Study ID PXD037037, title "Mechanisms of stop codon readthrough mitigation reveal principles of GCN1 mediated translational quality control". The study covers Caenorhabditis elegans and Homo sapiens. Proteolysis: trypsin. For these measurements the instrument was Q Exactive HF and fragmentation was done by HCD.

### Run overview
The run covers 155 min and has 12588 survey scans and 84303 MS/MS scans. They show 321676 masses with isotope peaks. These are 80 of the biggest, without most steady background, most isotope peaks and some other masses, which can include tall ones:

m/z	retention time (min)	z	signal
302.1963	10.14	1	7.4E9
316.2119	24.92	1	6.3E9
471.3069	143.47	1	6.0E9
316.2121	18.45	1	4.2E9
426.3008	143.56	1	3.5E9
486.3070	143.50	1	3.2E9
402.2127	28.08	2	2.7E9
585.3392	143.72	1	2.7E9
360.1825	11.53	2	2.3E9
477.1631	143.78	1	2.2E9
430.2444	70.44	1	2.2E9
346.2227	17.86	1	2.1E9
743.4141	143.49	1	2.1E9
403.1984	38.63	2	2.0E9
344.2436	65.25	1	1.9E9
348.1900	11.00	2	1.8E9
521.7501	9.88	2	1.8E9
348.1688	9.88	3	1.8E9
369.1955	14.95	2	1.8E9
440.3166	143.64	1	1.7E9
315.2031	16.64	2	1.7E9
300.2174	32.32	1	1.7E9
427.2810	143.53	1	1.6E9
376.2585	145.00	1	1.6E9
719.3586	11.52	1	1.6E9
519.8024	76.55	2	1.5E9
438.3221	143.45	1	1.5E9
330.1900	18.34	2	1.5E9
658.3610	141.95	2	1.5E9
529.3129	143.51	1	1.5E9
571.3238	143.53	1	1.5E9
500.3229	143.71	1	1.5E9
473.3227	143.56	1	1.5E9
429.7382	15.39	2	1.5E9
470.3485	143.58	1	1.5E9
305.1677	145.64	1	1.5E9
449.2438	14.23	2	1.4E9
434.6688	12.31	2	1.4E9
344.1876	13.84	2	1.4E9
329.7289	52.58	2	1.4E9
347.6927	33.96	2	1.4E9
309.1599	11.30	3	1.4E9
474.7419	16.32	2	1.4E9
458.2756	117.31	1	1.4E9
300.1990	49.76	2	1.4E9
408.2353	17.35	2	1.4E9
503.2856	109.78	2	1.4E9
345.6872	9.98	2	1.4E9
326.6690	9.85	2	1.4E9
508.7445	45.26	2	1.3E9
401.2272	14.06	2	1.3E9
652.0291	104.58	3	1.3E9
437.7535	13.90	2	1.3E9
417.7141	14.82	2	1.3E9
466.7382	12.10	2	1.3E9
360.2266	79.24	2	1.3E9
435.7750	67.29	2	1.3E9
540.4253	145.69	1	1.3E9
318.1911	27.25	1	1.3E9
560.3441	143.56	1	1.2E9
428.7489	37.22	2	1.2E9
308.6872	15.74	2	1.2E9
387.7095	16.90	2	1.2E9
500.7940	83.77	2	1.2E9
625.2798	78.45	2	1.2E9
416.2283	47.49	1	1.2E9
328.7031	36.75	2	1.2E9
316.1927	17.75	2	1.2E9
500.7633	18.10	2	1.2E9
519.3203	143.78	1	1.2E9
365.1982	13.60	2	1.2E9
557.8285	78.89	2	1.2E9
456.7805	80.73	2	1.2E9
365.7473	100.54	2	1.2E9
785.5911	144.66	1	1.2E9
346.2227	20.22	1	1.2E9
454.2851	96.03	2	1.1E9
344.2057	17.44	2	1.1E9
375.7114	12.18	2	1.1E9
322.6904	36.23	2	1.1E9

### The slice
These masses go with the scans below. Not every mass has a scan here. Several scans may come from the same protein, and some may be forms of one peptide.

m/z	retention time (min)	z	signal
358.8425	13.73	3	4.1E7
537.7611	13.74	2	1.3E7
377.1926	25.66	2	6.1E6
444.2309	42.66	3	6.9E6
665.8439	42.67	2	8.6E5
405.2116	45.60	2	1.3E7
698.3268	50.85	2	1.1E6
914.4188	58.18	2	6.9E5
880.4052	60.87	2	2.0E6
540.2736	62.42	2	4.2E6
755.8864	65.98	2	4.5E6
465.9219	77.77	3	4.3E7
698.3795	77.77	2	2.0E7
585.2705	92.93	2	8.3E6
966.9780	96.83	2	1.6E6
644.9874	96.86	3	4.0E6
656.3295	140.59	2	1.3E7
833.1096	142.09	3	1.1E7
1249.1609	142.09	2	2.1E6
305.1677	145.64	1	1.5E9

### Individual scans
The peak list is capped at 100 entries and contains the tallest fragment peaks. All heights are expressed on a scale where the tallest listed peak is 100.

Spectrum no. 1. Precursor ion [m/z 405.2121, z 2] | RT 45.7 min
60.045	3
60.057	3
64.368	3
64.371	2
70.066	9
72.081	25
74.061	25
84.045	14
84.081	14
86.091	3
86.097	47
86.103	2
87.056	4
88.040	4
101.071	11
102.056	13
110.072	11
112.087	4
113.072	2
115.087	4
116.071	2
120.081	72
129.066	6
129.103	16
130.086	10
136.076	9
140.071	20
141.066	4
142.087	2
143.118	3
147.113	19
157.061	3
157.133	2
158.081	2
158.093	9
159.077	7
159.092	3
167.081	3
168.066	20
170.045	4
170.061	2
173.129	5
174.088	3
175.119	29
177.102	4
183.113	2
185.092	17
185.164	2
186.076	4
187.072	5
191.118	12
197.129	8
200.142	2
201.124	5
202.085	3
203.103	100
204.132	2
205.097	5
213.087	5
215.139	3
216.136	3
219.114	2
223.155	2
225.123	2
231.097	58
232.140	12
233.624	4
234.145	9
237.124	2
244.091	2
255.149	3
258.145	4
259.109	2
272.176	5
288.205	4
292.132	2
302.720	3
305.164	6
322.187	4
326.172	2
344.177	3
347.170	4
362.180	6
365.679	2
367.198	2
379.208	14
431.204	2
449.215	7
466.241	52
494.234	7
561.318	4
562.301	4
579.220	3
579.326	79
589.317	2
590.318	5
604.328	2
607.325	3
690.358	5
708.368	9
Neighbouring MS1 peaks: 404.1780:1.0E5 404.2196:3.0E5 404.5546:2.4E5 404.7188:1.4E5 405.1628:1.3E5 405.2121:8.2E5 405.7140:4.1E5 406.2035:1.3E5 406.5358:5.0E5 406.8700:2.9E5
Match: TELSGFR - 99%
Fragment ions: y1 at 175.12 | y2 at 322.19 | y3 at 379.21 | y4 at 466.24 | y4^2+ at 233.62 | y5 at 579.33 | y6 at 708.37 | b2 at 231.10 | y1-NH3 at 158.09 | y2-NH3 at 305.16 | y3-NH3 at 362.18 | y4-NH3 at 449.22 | y5-H2O at 561.32 | y5-NH3 at 562.30 | y6-H2O at 690.36 | b2-H2O at 213.09 | b3-H2O at 326.17 | a1 at 74.06 | a2 at 203.10 | internal-LS-CO at 173.13 | internal-GF-CO at 177.10 | internal-LS-H2O at 183.11 | internal-LS at 201.12 | internal-GF at 205.10 | internal-LSG at 258.15 | immonium S at 60.05 | immonium E-H2O at 84.05 | immonium L/I at 86.10 | immonium E at 102.06 | immonium R-NH3 at 112.09 | immonium F at 120.08

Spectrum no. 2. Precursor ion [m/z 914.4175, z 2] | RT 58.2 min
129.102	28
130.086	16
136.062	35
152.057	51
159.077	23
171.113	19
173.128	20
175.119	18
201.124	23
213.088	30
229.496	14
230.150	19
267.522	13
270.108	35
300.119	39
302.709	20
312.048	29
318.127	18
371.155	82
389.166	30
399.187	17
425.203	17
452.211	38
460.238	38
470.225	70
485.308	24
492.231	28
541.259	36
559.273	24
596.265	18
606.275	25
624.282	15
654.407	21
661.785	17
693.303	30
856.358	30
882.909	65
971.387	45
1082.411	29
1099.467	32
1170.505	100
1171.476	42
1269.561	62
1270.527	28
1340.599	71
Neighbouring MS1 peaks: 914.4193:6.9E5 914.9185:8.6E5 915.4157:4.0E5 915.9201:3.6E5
Match: ASETVAVAQDYSNSEEK - 99%
Fragment ions: y4 at 492.23 | y5 at 606.28 | y6 at 693.30 | y7 at 856.36 | y8 at 971.39 | y9 at 1099.47 | y10 at 1170.51 | y11 at 1269.56 | y12 at 1340.60 | b2 at 159.08 | b4 at 389.17 | b6 at 559.27 | y1-H2O at 129.10 | y1-NH3 at 130.09 | y9-NH3 at 1082.41 | b3-H2O at 270.11 | b4-H2O at 371.16 | b5-H2O at 470.23 | b6-H2O at 541.26 | internal-VA at 171.11 | internal-TV-CO at 173.13 | internal-TV at 201.12 | internal-SET-H2O at 300.12 | internal-SET at 318.13

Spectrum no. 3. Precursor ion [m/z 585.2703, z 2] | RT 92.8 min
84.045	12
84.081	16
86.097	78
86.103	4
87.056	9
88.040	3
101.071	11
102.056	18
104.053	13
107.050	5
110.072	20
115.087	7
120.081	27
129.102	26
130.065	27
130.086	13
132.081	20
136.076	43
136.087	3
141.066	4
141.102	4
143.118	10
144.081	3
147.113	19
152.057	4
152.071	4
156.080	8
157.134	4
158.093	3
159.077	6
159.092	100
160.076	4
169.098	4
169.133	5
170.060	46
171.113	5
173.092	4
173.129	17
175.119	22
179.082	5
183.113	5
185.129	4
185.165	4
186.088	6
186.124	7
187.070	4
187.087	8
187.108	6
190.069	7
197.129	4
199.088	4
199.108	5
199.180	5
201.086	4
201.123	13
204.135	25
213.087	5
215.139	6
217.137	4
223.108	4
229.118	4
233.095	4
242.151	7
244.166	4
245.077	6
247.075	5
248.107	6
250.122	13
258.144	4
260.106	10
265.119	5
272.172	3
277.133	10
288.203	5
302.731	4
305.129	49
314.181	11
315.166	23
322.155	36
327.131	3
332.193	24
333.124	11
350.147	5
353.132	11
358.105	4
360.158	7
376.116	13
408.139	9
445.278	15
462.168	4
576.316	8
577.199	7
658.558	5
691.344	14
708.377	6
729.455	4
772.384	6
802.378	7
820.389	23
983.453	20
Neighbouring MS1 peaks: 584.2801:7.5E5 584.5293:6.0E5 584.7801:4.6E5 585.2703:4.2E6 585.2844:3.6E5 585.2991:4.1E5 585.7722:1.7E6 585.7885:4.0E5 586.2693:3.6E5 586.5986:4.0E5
Match: WYEDMLQGK - 99%
Fragment ions: y1 at 147.11 | y2 at 204.14 | y3 at 332.19 | y4 at 445.28 | y5 at 576.32 | y6 at 691.34 | y7 at 820.39 | y8 at 983.45 | b2 at 350.15 | y1-H2O at 129.10 | y1-NH3 at 130.09 | y2-H2O at 186.12 | y2-NH3 at 187.11 | y3-H2O at 314.18 | y3-NH3 at 315.17 | y7-H2O at 802.38 | a2 at 322.16 | internal-QG-CO at 158.09 | internal-QG at 186.09 | internal-LQ at 242.15 | internal-ED at 245.08 | internal-DM at 247.08 | internal-EDM-H2O at 358.11 | internal-DML at 360.16 | internal-EDM at 376.12 | internal-YED at 408.14 | immonium E-H2O at 84.05 | immonium K-NH3 at 84.08 | immonium L/I at 86.10 | immonium D at 88.04 | immonium Q at 101.07 | immonium E at 102.06 | immonium M at 104.05 | immonium Y at 136.08 | immonium W at 159.09

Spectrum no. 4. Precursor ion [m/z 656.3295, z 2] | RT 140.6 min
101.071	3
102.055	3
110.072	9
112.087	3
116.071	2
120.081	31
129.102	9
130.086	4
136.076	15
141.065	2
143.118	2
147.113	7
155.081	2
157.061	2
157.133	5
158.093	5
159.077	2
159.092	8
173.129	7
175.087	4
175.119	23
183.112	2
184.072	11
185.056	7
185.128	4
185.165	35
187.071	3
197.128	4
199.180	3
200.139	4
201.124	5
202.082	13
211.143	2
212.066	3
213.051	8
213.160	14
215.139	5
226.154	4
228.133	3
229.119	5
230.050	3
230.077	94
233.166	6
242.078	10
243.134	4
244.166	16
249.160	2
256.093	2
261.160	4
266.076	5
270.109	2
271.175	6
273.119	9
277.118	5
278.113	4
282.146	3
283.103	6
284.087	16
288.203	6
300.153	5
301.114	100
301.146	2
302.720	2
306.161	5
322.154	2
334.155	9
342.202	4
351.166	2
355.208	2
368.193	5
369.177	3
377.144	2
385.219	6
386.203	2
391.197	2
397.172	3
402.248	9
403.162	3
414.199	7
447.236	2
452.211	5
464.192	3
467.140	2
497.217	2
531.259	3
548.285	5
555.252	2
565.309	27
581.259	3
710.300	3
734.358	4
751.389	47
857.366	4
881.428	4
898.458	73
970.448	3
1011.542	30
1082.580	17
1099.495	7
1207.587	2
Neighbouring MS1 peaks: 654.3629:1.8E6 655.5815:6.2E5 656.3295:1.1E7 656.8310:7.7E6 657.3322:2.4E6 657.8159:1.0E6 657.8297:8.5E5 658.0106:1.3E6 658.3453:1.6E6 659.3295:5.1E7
Match: NDALFWYNLR - 99%
Fragment ions: y1 at 175.12 | y2 at 288.20 | y3 at 402.25 | y4 at 565.31 | y5 at 751.39 | y6 at 898.46 | y7 at 1011.54 | y8 at 1082.58 | b2 at 230.08 | b3 at 301.11 | b4 at 414.20 | y1-NH3 at 158.09 | y2-NH3 at 271.18 | y3-NH3 at 385.22 | y4-NH3 at 548.29 | y5-NH3 at 734.36 | y6-NH3 at 881.43 | b2-H2O at 212.07 | b2-NH3 at 213.05 | b3-H2O at 283.10 | b3-NH3 at 284.09 | b4-NH3 at 397.17 | a2 at 202.08 | a3 at 273.12 | a4 at 386.20 | internal-AL-CO at 157.13 | internal-DA-CO at 159.08 | internal-AL at 185.13 | internal-DA at 187.07 | internal-NL-CO at 200.14 | internal-NL at 228.13 | internal-LF-CO at 233.17 | internal-LF at 261.16 | internal-YN at 278.11 | internal-DAL at 300.15 | internal-FW-CO at 306.16 | internal-FW at 334.16 | internal-YNL at 391.20 | internal-WYN at 464.19 | internal-FWY at 497.22 | immonium R-NH3 at 112.09 | immonium F at 120.08 | immonium Y at 136.08 | immonium W at 159.09

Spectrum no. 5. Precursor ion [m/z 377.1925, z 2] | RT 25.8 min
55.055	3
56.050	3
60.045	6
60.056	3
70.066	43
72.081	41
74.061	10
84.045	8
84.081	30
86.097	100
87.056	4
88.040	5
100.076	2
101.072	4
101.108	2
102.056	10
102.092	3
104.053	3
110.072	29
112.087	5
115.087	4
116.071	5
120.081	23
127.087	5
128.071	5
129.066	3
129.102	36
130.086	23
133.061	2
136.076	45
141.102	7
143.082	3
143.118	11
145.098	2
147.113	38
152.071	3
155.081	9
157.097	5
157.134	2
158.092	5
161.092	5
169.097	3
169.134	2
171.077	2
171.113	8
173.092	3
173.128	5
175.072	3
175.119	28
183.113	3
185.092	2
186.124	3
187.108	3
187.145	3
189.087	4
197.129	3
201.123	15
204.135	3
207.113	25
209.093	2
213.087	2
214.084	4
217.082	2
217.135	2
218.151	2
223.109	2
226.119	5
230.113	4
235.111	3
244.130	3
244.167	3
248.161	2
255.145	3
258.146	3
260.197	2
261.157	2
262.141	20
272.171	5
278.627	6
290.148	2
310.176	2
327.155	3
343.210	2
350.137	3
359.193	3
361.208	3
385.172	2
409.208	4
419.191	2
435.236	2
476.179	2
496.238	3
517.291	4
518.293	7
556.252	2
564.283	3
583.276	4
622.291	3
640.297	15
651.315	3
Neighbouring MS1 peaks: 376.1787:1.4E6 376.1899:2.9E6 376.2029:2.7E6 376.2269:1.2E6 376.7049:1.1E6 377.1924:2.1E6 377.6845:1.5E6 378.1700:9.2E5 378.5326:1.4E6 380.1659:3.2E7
Match: LGSSFDK - 99%
Fragment ions: y1 at 147.11 | y2 at 262.14 | y3 at 409.21 | y4 at 496.24 | y5 at 583.28 | y6 at 640.30 | b2 at 171.11 | b3 at 258.15 | y1-H2O at 129.10 | y1-NH3 at 130.09 | y2-H2O at 244.13 | y6-H2O at 622.29 | a2 at 143.12 | internal-SFD at 350.14 | immonium S at 60.05 | immonium K-NH3 at 84.08 | immonium L/I at 86.10 | immonium D at 88.04 | immonium K at 101.11 | immonium F at 120.08

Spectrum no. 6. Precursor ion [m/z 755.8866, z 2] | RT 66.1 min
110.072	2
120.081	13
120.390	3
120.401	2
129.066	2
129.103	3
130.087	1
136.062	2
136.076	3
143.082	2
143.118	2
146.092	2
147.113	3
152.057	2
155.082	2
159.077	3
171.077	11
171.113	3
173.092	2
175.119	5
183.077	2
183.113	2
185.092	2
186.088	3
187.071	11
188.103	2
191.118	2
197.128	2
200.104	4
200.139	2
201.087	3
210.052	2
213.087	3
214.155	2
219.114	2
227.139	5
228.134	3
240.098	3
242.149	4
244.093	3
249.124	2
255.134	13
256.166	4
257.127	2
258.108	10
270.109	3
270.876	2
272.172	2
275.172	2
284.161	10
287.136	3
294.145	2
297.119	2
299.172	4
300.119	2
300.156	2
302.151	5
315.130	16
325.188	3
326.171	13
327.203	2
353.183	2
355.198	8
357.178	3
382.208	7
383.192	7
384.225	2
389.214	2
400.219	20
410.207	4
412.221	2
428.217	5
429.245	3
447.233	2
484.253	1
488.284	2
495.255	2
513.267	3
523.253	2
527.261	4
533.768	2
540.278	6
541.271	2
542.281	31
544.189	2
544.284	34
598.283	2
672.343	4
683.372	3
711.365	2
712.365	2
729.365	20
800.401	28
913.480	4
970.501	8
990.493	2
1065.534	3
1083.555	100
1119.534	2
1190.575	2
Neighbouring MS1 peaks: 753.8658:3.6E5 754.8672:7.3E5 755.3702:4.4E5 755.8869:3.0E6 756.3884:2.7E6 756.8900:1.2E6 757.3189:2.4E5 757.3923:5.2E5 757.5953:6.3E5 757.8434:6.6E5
Match: GEAGLP(ox)GIAGQPGSGAR - 90%
Fragment ions: y1 at 175.12 | y5 at 447.23 | y6 at 544.28 | y7 at 672.34 | y8 at 729.37 | y9 at 800.40 | y10 at 913.48 | y11 at 970.50 | y12 at 1083.56 | y12^2+ at 542.28 | b2 at 187.07 | b3 at 258.11 | b4 at 315.13 | b5 at 428.22 | b7 at 598.28 | b8 at 711.37 | y6-NH3 at 527.26 | y12-NH3^2+ at 533.77 | b3-H2O at 240.10 | b4-H2O at 297.12 | b5-H2O at 410.21 | b6-H2O at 523.25 | b14-H2O at 1190.58 | a2 at 159.08 | a4 at 287.14 | a5 at 400.22 | a8 at 683.37 | internal-AG at 129.07 | internal-P(ox)G-CO at 143.08 | internal-GL-CO at 143.12 | internal-PG at 155.08 | internal-P(ox)G at 171.08 | internal-GL at 171.11 | internal-EA-CO at 173.09 | internal-EA-H2O at 183.08 | internal-GQ at 186.09 | internal-EA at 201.09 | internal-LP(ox) at 227.14 | internal-AGL at 242.15 | internal-AGQ at 257.13 | internal-GLP(ox) at 284.16 | internal-GIAG at 299.17 | internal-AGLP(ox) at 355.20 | internal-P(ox)GIAG at 412.22 | internal-P(ox)GIAGQ at 540.28

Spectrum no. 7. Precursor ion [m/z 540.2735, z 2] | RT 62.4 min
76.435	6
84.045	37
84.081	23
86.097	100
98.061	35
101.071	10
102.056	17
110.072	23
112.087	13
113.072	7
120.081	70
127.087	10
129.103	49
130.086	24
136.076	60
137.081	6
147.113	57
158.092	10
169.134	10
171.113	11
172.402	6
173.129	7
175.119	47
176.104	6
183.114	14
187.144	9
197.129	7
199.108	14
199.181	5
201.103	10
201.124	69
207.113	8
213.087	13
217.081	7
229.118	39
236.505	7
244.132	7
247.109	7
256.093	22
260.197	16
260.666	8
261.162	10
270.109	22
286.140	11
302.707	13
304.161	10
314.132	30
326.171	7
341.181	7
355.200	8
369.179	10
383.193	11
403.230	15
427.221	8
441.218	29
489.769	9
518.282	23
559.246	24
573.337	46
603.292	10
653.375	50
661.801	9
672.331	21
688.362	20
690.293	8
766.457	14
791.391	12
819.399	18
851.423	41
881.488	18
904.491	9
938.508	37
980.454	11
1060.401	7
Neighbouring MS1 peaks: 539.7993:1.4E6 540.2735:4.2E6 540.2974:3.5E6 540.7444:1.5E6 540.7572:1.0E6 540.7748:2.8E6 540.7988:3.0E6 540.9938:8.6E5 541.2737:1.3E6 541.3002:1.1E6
Match: VEYDGIVER - 99%
Fragment ions: y1 at 175.12 | y2 at 304.16 | y3 at 403.23 | y5 at 573.34 | y6 at 688.36 | y7 at 851.42 | b2 at 229.12 | y1-NH3 at 158.09 | a2 at 201.12 | internal-DGI at 286.14 | immonium E-H2O at 84.05 | immonium L/I at 86.10 | immonium E at 102.06 | immonium R-NH3 at 112.09 | immonium Y at 136.08

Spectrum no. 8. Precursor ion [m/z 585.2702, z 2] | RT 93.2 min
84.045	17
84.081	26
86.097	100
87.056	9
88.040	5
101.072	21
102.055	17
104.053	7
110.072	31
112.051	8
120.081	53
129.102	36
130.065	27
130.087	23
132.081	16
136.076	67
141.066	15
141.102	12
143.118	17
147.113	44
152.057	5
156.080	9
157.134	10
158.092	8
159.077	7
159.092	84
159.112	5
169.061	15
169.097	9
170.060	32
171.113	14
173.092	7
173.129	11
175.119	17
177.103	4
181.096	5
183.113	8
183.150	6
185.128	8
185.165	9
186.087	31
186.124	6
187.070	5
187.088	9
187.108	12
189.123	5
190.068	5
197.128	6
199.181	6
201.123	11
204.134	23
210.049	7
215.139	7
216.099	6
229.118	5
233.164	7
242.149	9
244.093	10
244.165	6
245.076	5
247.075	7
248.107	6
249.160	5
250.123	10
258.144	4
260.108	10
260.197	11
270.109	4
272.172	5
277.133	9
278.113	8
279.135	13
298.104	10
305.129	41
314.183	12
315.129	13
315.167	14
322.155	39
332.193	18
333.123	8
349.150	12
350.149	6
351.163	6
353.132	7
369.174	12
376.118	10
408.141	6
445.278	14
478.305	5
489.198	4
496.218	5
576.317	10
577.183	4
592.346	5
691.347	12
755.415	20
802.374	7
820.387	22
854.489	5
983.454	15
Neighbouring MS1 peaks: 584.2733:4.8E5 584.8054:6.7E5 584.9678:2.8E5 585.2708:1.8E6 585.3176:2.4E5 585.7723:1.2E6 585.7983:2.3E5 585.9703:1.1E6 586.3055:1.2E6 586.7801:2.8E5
The same precursor as scan 3 and at about the same time. Shared peaks include that scan's y1, y2, y3, y4, y5, y6, y7 and y8.
Match: WYEDMLQGK - 99%
Fragment ions: y1 at 147.11 | y2 at 204.13 | y3 at 332.19 | y4 at 445.28 | y5 at 576.32 | y6 at 691.35 | y7 at 820.39 | y8 at 983.45 | b2 at 350.15 | y1-H2O at 129.10 | y1-NH3 at 130.09 | y2-H2O at 186.12 | y2-NH3 at 187.11 | y3-H2O at 314.18 | y3-NH3 at 315.17 | y7-H2O at 802.37 | a2 at 322.16 | internal-EDM at 376.12 | internal-YED at 408.14 | immonium E-H2O at 84.05 | immonium K-NH3 at 84.08 | immonium L/I at 86.10 | immonium D at 88.04 | immonium Q at 101.07 | immonium E at 102.06 | immonium M at 104.05 | immonium Y at 136.08 | immonium W at 159.09

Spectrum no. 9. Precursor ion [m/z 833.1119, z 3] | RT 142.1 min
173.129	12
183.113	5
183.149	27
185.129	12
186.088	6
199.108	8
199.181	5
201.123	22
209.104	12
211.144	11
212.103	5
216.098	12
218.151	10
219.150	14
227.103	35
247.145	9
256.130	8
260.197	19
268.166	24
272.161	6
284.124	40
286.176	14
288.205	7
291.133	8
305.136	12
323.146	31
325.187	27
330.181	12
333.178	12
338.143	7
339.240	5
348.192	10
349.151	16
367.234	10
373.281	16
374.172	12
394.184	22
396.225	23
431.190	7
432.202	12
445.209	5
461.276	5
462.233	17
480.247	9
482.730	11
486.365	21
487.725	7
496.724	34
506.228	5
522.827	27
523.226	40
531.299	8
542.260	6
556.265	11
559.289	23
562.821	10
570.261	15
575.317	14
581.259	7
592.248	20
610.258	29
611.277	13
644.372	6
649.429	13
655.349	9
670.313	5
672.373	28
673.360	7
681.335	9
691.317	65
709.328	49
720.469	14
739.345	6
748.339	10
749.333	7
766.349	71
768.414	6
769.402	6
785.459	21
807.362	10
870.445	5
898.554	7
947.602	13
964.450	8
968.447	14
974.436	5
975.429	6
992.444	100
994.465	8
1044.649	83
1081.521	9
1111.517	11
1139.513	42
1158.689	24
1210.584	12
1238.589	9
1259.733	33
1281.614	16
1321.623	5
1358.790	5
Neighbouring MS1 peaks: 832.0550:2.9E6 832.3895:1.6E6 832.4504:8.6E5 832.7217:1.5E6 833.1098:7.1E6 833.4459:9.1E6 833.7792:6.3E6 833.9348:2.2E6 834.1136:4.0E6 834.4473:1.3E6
Match: NAHAESVGPEFVTNPINAYLLIK - 99%
Fragment ions: y2 at 260.20 | y3 at 373.28 | y4 at 486.37 | y5 at 649.43 | y6 at 720.47 | y8 at 947.60 | y9 at 1044.65 | y9^2+ at 522.83 | y10 at 1158.69 | y11 at 1259.73 | b2 at 186.09 | b3 at 323.15 | b4 at 394.18 | b5 at 523.23 | b6 at 610.26 | b7 at 709.33 | b8 at 766.35 | b9^2+ at 432.20 | b10 at 992.44 | b10^2+ at 496.72 | b11 at 1139.51 | b11^2+ at 570.26 | b12 at 1238.59 | b13^2+ at 670.31 | b3-H2O at 305.14 | b6-H2O at 592.25 | b7-H2O at 691.32 | b8-H2O at 748.34 | b10-H2O at 974.44 | b10-H2O^2+ at 487.73 | b12-NH3^2+ at 611.28 | b13-H2O at 1321.62 | a7 at 681.34 | a10 at 964.45 | a11 at 1111.52 | a12 at 1210.58 | internal-VT-CO at 173.13 | internal-VT-H2O at 183.11 | internal-PI-CO at 183.15 | internal-PE-CO at 199.11 | internal-VT at 201.12 | internal-AH at 209.10 | internal-PI at 211.14 | internal-NP at 212.10 | internal-TN at 216.10 | internal-FV-CO at 219.15 | internal-PE at 227.10 | internal-FV at 247.15 | internal-GPE at 284.12 | internal-NPI at 325.19 | internal-FVT-H2O at 330.18 | internal-FVT at 348.19 | internal-NAY at 349.15 | internal-PEF at 374.17 | internal-PINA at 396.23 | internal-GPEF at 431.19 | internal-AYLL at 461.28 | internal-FVTN at 462.23 | internal-PINAY at 559.29 | internal-PINAYL at 672.37

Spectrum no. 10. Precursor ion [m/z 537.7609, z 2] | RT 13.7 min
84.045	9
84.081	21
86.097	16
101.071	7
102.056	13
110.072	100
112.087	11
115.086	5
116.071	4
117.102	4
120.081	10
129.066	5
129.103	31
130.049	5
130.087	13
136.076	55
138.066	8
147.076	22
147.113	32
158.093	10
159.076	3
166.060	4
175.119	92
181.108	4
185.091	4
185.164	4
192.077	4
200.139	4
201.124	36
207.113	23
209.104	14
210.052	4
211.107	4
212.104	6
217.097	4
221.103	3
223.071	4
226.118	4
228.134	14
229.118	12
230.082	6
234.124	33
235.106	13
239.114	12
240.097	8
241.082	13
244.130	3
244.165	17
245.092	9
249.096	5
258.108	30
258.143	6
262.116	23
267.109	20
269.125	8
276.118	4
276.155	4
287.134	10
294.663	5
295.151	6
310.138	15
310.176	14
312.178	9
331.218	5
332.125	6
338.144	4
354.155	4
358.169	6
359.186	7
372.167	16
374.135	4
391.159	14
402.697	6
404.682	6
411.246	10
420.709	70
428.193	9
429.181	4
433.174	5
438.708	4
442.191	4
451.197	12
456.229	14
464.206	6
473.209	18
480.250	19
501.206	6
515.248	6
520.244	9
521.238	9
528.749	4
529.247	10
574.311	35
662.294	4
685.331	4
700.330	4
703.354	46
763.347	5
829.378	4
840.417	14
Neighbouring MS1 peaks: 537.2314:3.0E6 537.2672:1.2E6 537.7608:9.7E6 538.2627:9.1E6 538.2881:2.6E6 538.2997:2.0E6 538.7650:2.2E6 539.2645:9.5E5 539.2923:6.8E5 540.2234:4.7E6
Match: YAHEYVHR - 99%
Fragment ions: y1 at 175.12 | y2 at 312.18 | y3 at 411.25 | y4 at 574.31 | y5 at 703.35 | y6 at 840.42 | y6^2+ at 420.71 | y7^2+ at 456.23 | b2 at 235.11 | b3 at 372.17 | b4 at 501.21 | b6 at 763.35 | y1-NH3 at 158.09 | y2-NH3 at 295.15 | b2-H2O at 217.10 | b3-H2O at 354.16 | a2 at 207.11 | precursor-H2O^2+ at 528.75 | precursor-NH3^2+ at 529.25 | internal-AH-CO at 181.11 | internal-AH at 209.10 | internal-HE-CO at 239.11 | internal-HE-H2O at 249.10 | internal-HE at 267.11 | internal-AHE at 338.14 | immonium E-H2O at 84.05 | immonium E at 102.06 | immonium H at 110.07 | immonium R-NH3 at 112.09 | immonium Y at 136.08

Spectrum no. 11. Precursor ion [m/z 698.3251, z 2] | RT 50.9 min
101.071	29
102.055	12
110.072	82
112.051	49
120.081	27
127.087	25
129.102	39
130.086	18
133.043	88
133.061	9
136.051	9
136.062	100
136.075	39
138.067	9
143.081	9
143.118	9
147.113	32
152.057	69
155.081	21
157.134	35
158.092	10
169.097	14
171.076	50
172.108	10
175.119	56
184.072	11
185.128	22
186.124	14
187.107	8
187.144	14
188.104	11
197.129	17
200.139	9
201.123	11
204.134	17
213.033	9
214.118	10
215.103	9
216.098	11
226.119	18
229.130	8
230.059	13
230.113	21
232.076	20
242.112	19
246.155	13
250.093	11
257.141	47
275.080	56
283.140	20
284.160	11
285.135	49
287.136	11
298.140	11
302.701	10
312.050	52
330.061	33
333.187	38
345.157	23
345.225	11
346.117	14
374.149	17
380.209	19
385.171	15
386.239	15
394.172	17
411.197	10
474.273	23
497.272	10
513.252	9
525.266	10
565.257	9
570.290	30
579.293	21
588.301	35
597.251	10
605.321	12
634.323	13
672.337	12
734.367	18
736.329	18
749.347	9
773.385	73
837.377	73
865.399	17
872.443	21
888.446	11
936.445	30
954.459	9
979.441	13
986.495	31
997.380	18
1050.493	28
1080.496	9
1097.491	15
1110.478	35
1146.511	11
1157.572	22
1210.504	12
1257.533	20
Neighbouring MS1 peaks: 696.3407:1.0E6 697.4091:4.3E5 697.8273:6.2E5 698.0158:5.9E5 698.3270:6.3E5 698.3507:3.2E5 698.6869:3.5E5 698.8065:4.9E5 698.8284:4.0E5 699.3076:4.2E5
Match: LAC(cam)NVTM(ox)DEVAR selected as M+1 - 99%
Fragment ions: y1 at 175.12 | y2 at 246.16 | y3 at 345.23 | y4 at 474.27 | y6 at 736.33 | y7 at 837.38 | y8 at 936.45 | y9 at 1050.49 | y10 at 1210.50 | b2 at 185.13 | b3 at 345.16 | y1-NH3 at 158.09 | y2-NH3 at 229.13 | y8-CH4SO at 872.44 | y9-CH4SO at 986.50 | y10-NH3^2+ at 597.25 | a2 at 157.13 | immonium E at 102.06 | immonium C(cam) at 133.04

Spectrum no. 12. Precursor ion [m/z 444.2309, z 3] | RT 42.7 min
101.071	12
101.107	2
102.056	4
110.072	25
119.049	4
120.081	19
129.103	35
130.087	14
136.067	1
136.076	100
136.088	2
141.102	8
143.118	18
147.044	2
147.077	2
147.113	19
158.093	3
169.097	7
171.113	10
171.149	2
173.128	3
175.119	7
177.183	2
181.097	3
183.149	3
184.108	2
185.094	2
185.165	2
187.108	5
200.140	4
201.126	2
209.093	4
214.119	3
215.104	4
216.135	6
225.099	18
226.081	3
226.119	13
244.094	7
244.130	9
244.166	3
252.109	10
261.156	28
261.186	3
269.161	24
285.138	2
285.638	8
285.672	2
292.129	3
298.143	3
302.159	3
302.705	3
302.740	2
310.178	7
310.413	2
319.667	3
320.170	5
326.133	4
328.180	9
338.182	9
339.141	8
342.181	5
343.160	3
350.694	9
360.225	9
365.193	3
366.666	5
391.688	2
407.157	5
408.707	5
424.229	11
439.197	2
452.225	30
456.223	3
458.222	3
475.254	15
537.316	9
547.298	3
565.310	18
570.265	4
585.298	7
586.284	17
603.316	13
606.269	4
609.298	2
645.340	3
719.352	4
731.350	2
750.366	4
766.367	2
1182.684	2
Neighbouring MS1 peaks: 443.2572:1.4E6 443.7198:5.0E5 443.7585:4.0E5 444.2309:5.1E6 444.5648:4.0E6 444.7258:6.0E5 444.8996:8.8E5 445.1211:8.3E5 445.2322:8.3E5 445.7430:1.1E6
Match: LSHNIYQDVNK - 99%
Fragment ions: y1 at 147.11 | y2 at 261.16 | y3 at 360.23 | y4 at 475.25 | y5 at 603.32 | y5^2+ at 302.16 | y6 at 766.37 | y10^2+ at 609.30 | b2 at 201.13 | b3 at 338.18 | b4 at 452.23 | b5 at 565.31 | y1-H2O at 129.10 | y1-NH3 at 130.09 | y2-NH3 at 244.13 | y4-NH3 at 458.22 | y5-H2O at 585.30 | y5-NH3 at 586.28 | b3-H2O at 320.17 | b5-H2O at 547.30 | a2 at 173.13 | a4 at 424.23 | a5 at 537.32 | internal-DV-CO at 187.11 | internal-VN at 214.12 | internal-DV at 215.10 | internal-SH at 225.10 | internal-QD at 244.09 | internal-HN at 252.11 | internal-YQ at 292.13 | internal-SHN at 339.14 | internal-QDV at 343.16 | internal-HNI at 365.19 | internal-YQD at 407.16 | immonium Q at 101.07 | immonium K at 101.11 | immonium H at 110.07 | immonium Y at 136.08

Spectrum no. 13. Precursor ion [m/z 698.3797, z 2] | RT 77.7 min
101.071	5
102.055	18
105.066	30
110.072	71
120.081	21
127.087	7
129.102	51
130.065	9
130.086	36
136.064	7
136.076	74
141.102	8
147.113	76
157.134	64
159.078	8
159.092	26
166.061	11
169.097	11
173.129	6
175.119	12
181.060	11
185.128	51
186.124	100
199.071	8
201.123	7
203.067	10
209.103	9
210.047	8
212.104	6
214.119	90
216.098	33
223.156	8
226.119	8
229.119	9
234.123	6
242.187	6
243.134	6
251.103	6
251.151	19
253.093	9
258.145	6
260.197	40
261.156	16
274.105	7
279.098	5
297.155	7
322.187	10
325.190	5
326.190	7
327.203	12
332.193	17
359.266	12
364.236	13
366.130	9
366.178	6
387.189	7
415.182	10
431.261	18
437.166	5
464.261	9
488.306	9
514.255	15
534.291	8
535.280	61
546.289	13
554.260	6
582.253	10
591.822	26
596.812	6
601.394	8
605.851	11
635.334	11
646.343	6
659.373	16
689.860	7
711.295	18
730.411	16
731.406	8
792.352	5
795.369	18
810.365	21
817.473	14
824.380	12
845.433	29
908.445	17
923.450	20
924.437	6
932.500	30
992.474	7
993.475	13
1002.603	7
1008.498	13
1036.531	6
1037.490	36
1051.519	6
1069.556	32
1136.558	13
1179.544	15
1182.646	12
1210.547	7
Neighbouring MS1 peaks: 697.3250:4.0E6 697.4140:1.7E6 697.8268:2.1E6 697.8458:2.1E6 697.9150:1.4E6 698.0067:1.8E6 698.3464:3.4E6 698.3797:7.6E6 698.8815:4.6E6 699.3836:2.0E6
Match: NVIHDSEIEVIK - 99%
Fragment ions: y1 at 147.11 | y2 at 260.20 | y3 at 359.27 | y4 at 488.31 | y5 at 601.39 | y7 at 817.47 | y8 at 932.50 | y9 at 1069.56 | y9^2+ at 535.28 | y10 at 1182.65 | y10^2+ at 591.82 | b2 at 214.12 | b3 at 327.20 | b4 at 464.26 | b7 at 795.37 | b8 at 908.45 | b9 at 1037.49 | b10 at 1136.56 | y1-H2O at 129.10 | y1-NH3 at 130.09 | y2-H2O at 242.19 | a2 at 186.12 | precursor-NH3^2+ at 689.86 | internal-EV-CO at 201.12 | internal-DS at 203.07 | internal-IH-CO at 223.16 | internal-EV at 229.12 | internal-EI at 243.13 | internal-IH at 251.15 | internal-HD at 253.09 | internal-IHD at 366.18 | immonium E at 102.06 | immonium H at 110.07
Probably co-isolated: LASDYDALDVANK/2 at m/z 697.85, with b2 at 185.13 | y2 at 261.16 | y3 at 332.19 | b4 at 387.19 | y4 at 431.26 | y5 at 546.29 | y6 at 659.37 | y7 at 730.41 | y8 at 845.43 | y9 at 1008.50

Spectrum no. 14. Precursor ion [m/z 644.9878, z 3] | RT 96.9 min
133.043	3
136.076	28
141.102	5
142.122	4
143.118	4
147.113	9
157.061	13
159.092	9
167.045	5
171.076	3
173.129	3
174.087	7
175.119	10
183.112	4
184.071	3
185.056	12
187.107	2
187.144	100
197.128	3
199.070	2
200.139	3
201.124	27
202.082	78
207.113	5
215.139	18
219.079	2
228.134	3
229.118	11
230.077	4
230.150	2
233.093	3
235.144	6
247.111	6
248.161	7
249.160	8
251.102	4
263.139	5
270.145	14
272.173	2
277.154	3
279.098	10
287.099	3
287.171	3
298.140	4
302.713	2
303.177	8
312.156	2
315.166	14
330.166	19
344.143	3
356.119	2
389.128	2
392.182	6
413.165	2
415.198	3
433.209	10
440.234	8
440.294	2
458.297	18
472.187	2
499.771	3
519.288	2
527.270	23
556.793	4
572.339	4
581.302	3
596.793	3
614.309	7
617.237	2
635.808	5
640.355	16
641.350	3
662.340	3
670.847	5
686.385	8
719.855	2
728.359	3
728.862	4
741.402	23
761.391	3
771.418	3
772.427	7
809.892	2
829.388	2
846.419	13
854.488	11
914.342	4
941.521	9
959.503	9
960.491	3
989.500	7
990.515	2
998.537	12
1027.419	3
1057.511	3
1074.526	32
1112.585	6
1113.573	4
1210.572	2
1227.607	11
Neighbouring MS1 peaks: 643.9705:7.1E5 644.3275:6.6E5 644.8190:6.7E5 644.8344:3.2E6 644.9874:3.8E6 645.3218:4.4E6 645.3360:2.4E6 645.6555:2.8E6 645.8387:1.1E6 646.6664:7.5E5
Match: SNLYDIDNGSLTLSHQR - 99%
Fragment ions: y1 at 175.12 | y2 at 303.18 | y3 at 440.23 | y4 at 527.27 | y5 at 640.36 | y6 at 741.40 | y7 at 854.49 | y8 at 941.52 | y9 at 998.54 | y9^2+ at 499.77 | y10 at 1112.59 | y10^2+ at 556.79 | y11 at 1227.61 | y11^2+ at 614.31 | y12^2+ at 670.85 | y13^2+ at 728.36 | y14^2+ at 809.89 | b2 at 202.08 | b3 at 315.17 | y11-NH3 at 1210.57 | y12-NH3^2+ at 662.34 | y13-NH3^2+ at 719.86 | b2-H2O at 184.07 | b2-NH3 at 185.06 | b3-NH3 at 298.14 | a2 at 174.09 | a3 at 287.17 | internal-DNG at 287.10 | internal-DID at 344.14 | internal-LYD at 392.18 | immonium Y at 136.08 | y13^2+ 13C at 728.86

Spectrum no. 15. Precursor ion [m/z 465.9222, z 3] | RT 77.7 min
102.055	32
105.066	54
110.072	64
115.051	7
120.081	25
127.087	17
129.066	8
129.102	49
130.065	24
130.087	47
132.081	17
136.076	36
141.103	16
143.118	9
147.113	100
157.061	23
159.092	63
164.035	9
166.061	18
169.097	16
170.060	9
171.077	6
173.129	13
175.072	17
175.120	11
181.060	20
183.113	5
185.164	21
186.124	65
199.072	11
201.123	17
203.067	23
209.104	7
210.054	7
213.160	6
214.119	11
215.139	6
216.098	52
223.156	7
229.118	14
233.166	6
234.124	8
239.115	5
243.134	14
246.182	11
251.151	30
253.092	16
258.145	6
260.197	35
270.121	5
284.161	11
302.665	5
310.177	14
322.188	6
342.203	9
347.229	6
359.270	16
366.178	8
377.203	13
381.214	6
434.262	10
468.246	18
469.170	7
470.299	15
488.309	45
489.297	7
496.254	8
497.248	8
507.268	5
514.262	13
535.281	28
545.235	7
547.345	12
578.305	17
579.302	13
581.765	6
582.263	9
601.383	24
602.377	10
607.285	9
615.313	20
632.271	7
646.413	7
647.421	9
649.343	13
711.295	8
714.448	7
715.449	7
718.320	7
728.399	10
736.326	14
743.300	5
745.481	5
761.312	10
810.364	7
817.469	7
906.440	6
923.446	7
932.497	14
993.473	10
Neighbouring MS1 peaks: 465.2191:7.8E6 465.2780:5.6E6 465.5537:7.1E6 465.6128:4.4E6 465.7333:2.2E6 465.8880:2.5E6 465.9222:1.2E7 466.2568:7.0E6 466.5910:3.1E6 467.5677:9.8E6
The same neutral mass as scan 13, at another charge and at about the same time. The peaks in common include scan 13's b2, y1, y2, y3, y4, y7, y8 and y9^2+.
Match: NVIHDSEIEVIK - 99%
Fragment ions: y1 at 147.11 | y2 at 260.20 | y3 at 359.27 | y4 at 488.31 | y7 at 817.47 | y8 at 932.50 | y9^2+ at 535.28 | b2 at 214.12 | y1-H2O at 129.10 | y1-NH3 at 130.09 | y4-H2O at 470.30 | b3-NH3 at 310.18 | a2 at 186.12 | internal-IEV at 342.20 | internal-IHD at 366.18 | internal-HDSE at 469.17 | immonium E at 102.06 | immonium H at 110.07
Probably co-isolated: LAHANAAVVLSTVK/3 at m/z 465.28, with y2 at 246.18 | b3 at 322.19 | y3 at 347.23 | y4 at 434.26 | b5 at 507.27 | y5 at 547.35 | b6 at 578.31 | y6 at 646.41 | b7 at 649.34 | y7 at 745.48

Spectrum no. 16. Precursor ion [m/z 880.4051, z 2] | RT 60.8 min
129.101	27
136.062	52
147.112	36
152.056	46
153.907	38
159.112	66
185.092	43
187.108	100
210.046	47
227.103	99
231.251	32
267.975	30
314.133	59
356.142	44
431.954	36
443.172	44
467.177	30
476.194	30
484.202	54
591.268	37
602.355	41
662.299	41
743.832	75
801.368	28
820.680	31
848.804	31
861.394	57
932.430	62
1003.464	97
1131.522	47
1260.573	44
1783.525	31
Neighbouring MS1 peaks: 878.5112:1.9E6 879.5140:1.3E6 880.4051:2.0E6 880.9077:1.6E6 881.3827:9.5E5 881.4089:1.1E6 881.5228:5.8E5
Match: SVSPEEQAAAQAADEEK - 99%
Fragment ions: y1 at 147.11 | y5 at 591.27 | y6 at 662.30 | y8 at 861.39 | y9 at 932.43 | y10 at 1003.46 | y11 at 1131.52 | y12 at 1260.57 | y14^2+ at 743.83 | b2 at 187.11 | y1-H2O at 129.10 | a2 at 159.11 | internal-SP at 185.09 | internal-PE at 227.10 | internal-SPE at 314.13 | internal-PEE at 356.14 | internal-PEEQ at 484.20

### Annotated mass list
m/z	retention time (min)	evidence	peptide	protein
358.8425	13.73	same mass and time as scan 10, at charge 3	YAHEYVHR	phy-2
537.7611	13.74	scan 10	YAHEYVHR	phy-2
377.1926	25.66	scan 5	LGSSFDK	rml-1
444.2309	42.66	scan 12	LSHNIYQDVNK	plc-4
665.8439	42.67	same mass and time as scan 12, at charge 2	LSHNIYQDVNK	plc-4
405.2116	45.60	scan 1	TELSGFR	rml-1
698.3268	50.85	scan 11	LAC(cam)NVTM(ox)DEVAR selected as M+1	eif-2bepsilon
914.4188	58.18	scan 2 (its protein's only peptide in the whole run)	ASETVAVAQDYSNSEEK	Zinc finger, CCHC-type (G1K0V4) (rests on one peptide)
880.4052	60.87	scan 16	SVSPEEQAAAQAADEEK	plc-4
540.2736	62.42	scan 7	VEYDGIVER	phy-2
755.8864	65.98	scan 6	GEAGLP(ox)GIAGQPGSGAR	col-143
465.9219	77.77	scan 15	NVIHDSEIEVIK	phy-2
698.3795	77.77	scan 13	NVIHDSEIEVIK	phy-2
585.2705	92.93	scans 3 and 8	WYEDMLQGK	phy-2
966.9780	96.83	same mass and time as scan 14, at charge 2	SNLYDIDNGSLTLSHQR	rml-1
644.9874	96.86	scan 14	SNLYDIDNGSLTLSHQR	rml-1
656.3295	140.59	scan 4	NDALFWYNLR	phy-2
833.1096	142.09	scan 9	NAHAESVGPEFVTNPINAYLLIK	phy-2
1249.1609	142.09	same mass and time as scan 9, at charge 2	NAHAESVGPEFVTNPINAYLLIK	phy-2
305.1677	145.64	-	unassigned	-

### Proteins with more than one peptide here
- Scans 1, 5 and 14: 3 peptides of UTP--glucose-1-phosphate uridylyltransferase (rml-1, Q9XUS5). These scans cover residues 69-75, 420-436 and 446-452 of its 522 residues.
- Scans 3, 4, 7, 8, 9, 10, 13 and 15: 6 peptides of Prolyl 4-hydroxylase subunit alpha-2 (phy-2, Q20065). These scans cover residues 56-86, 248-256, 270-278, 332-343 and 470-479 of its 539 residues.
- Scans 12 and 16: 2 peptides of Phosphoinositide phospholipase C (plc-4, Q21754). These scans cover residues 4-20 and 505-515 of its 751 residues.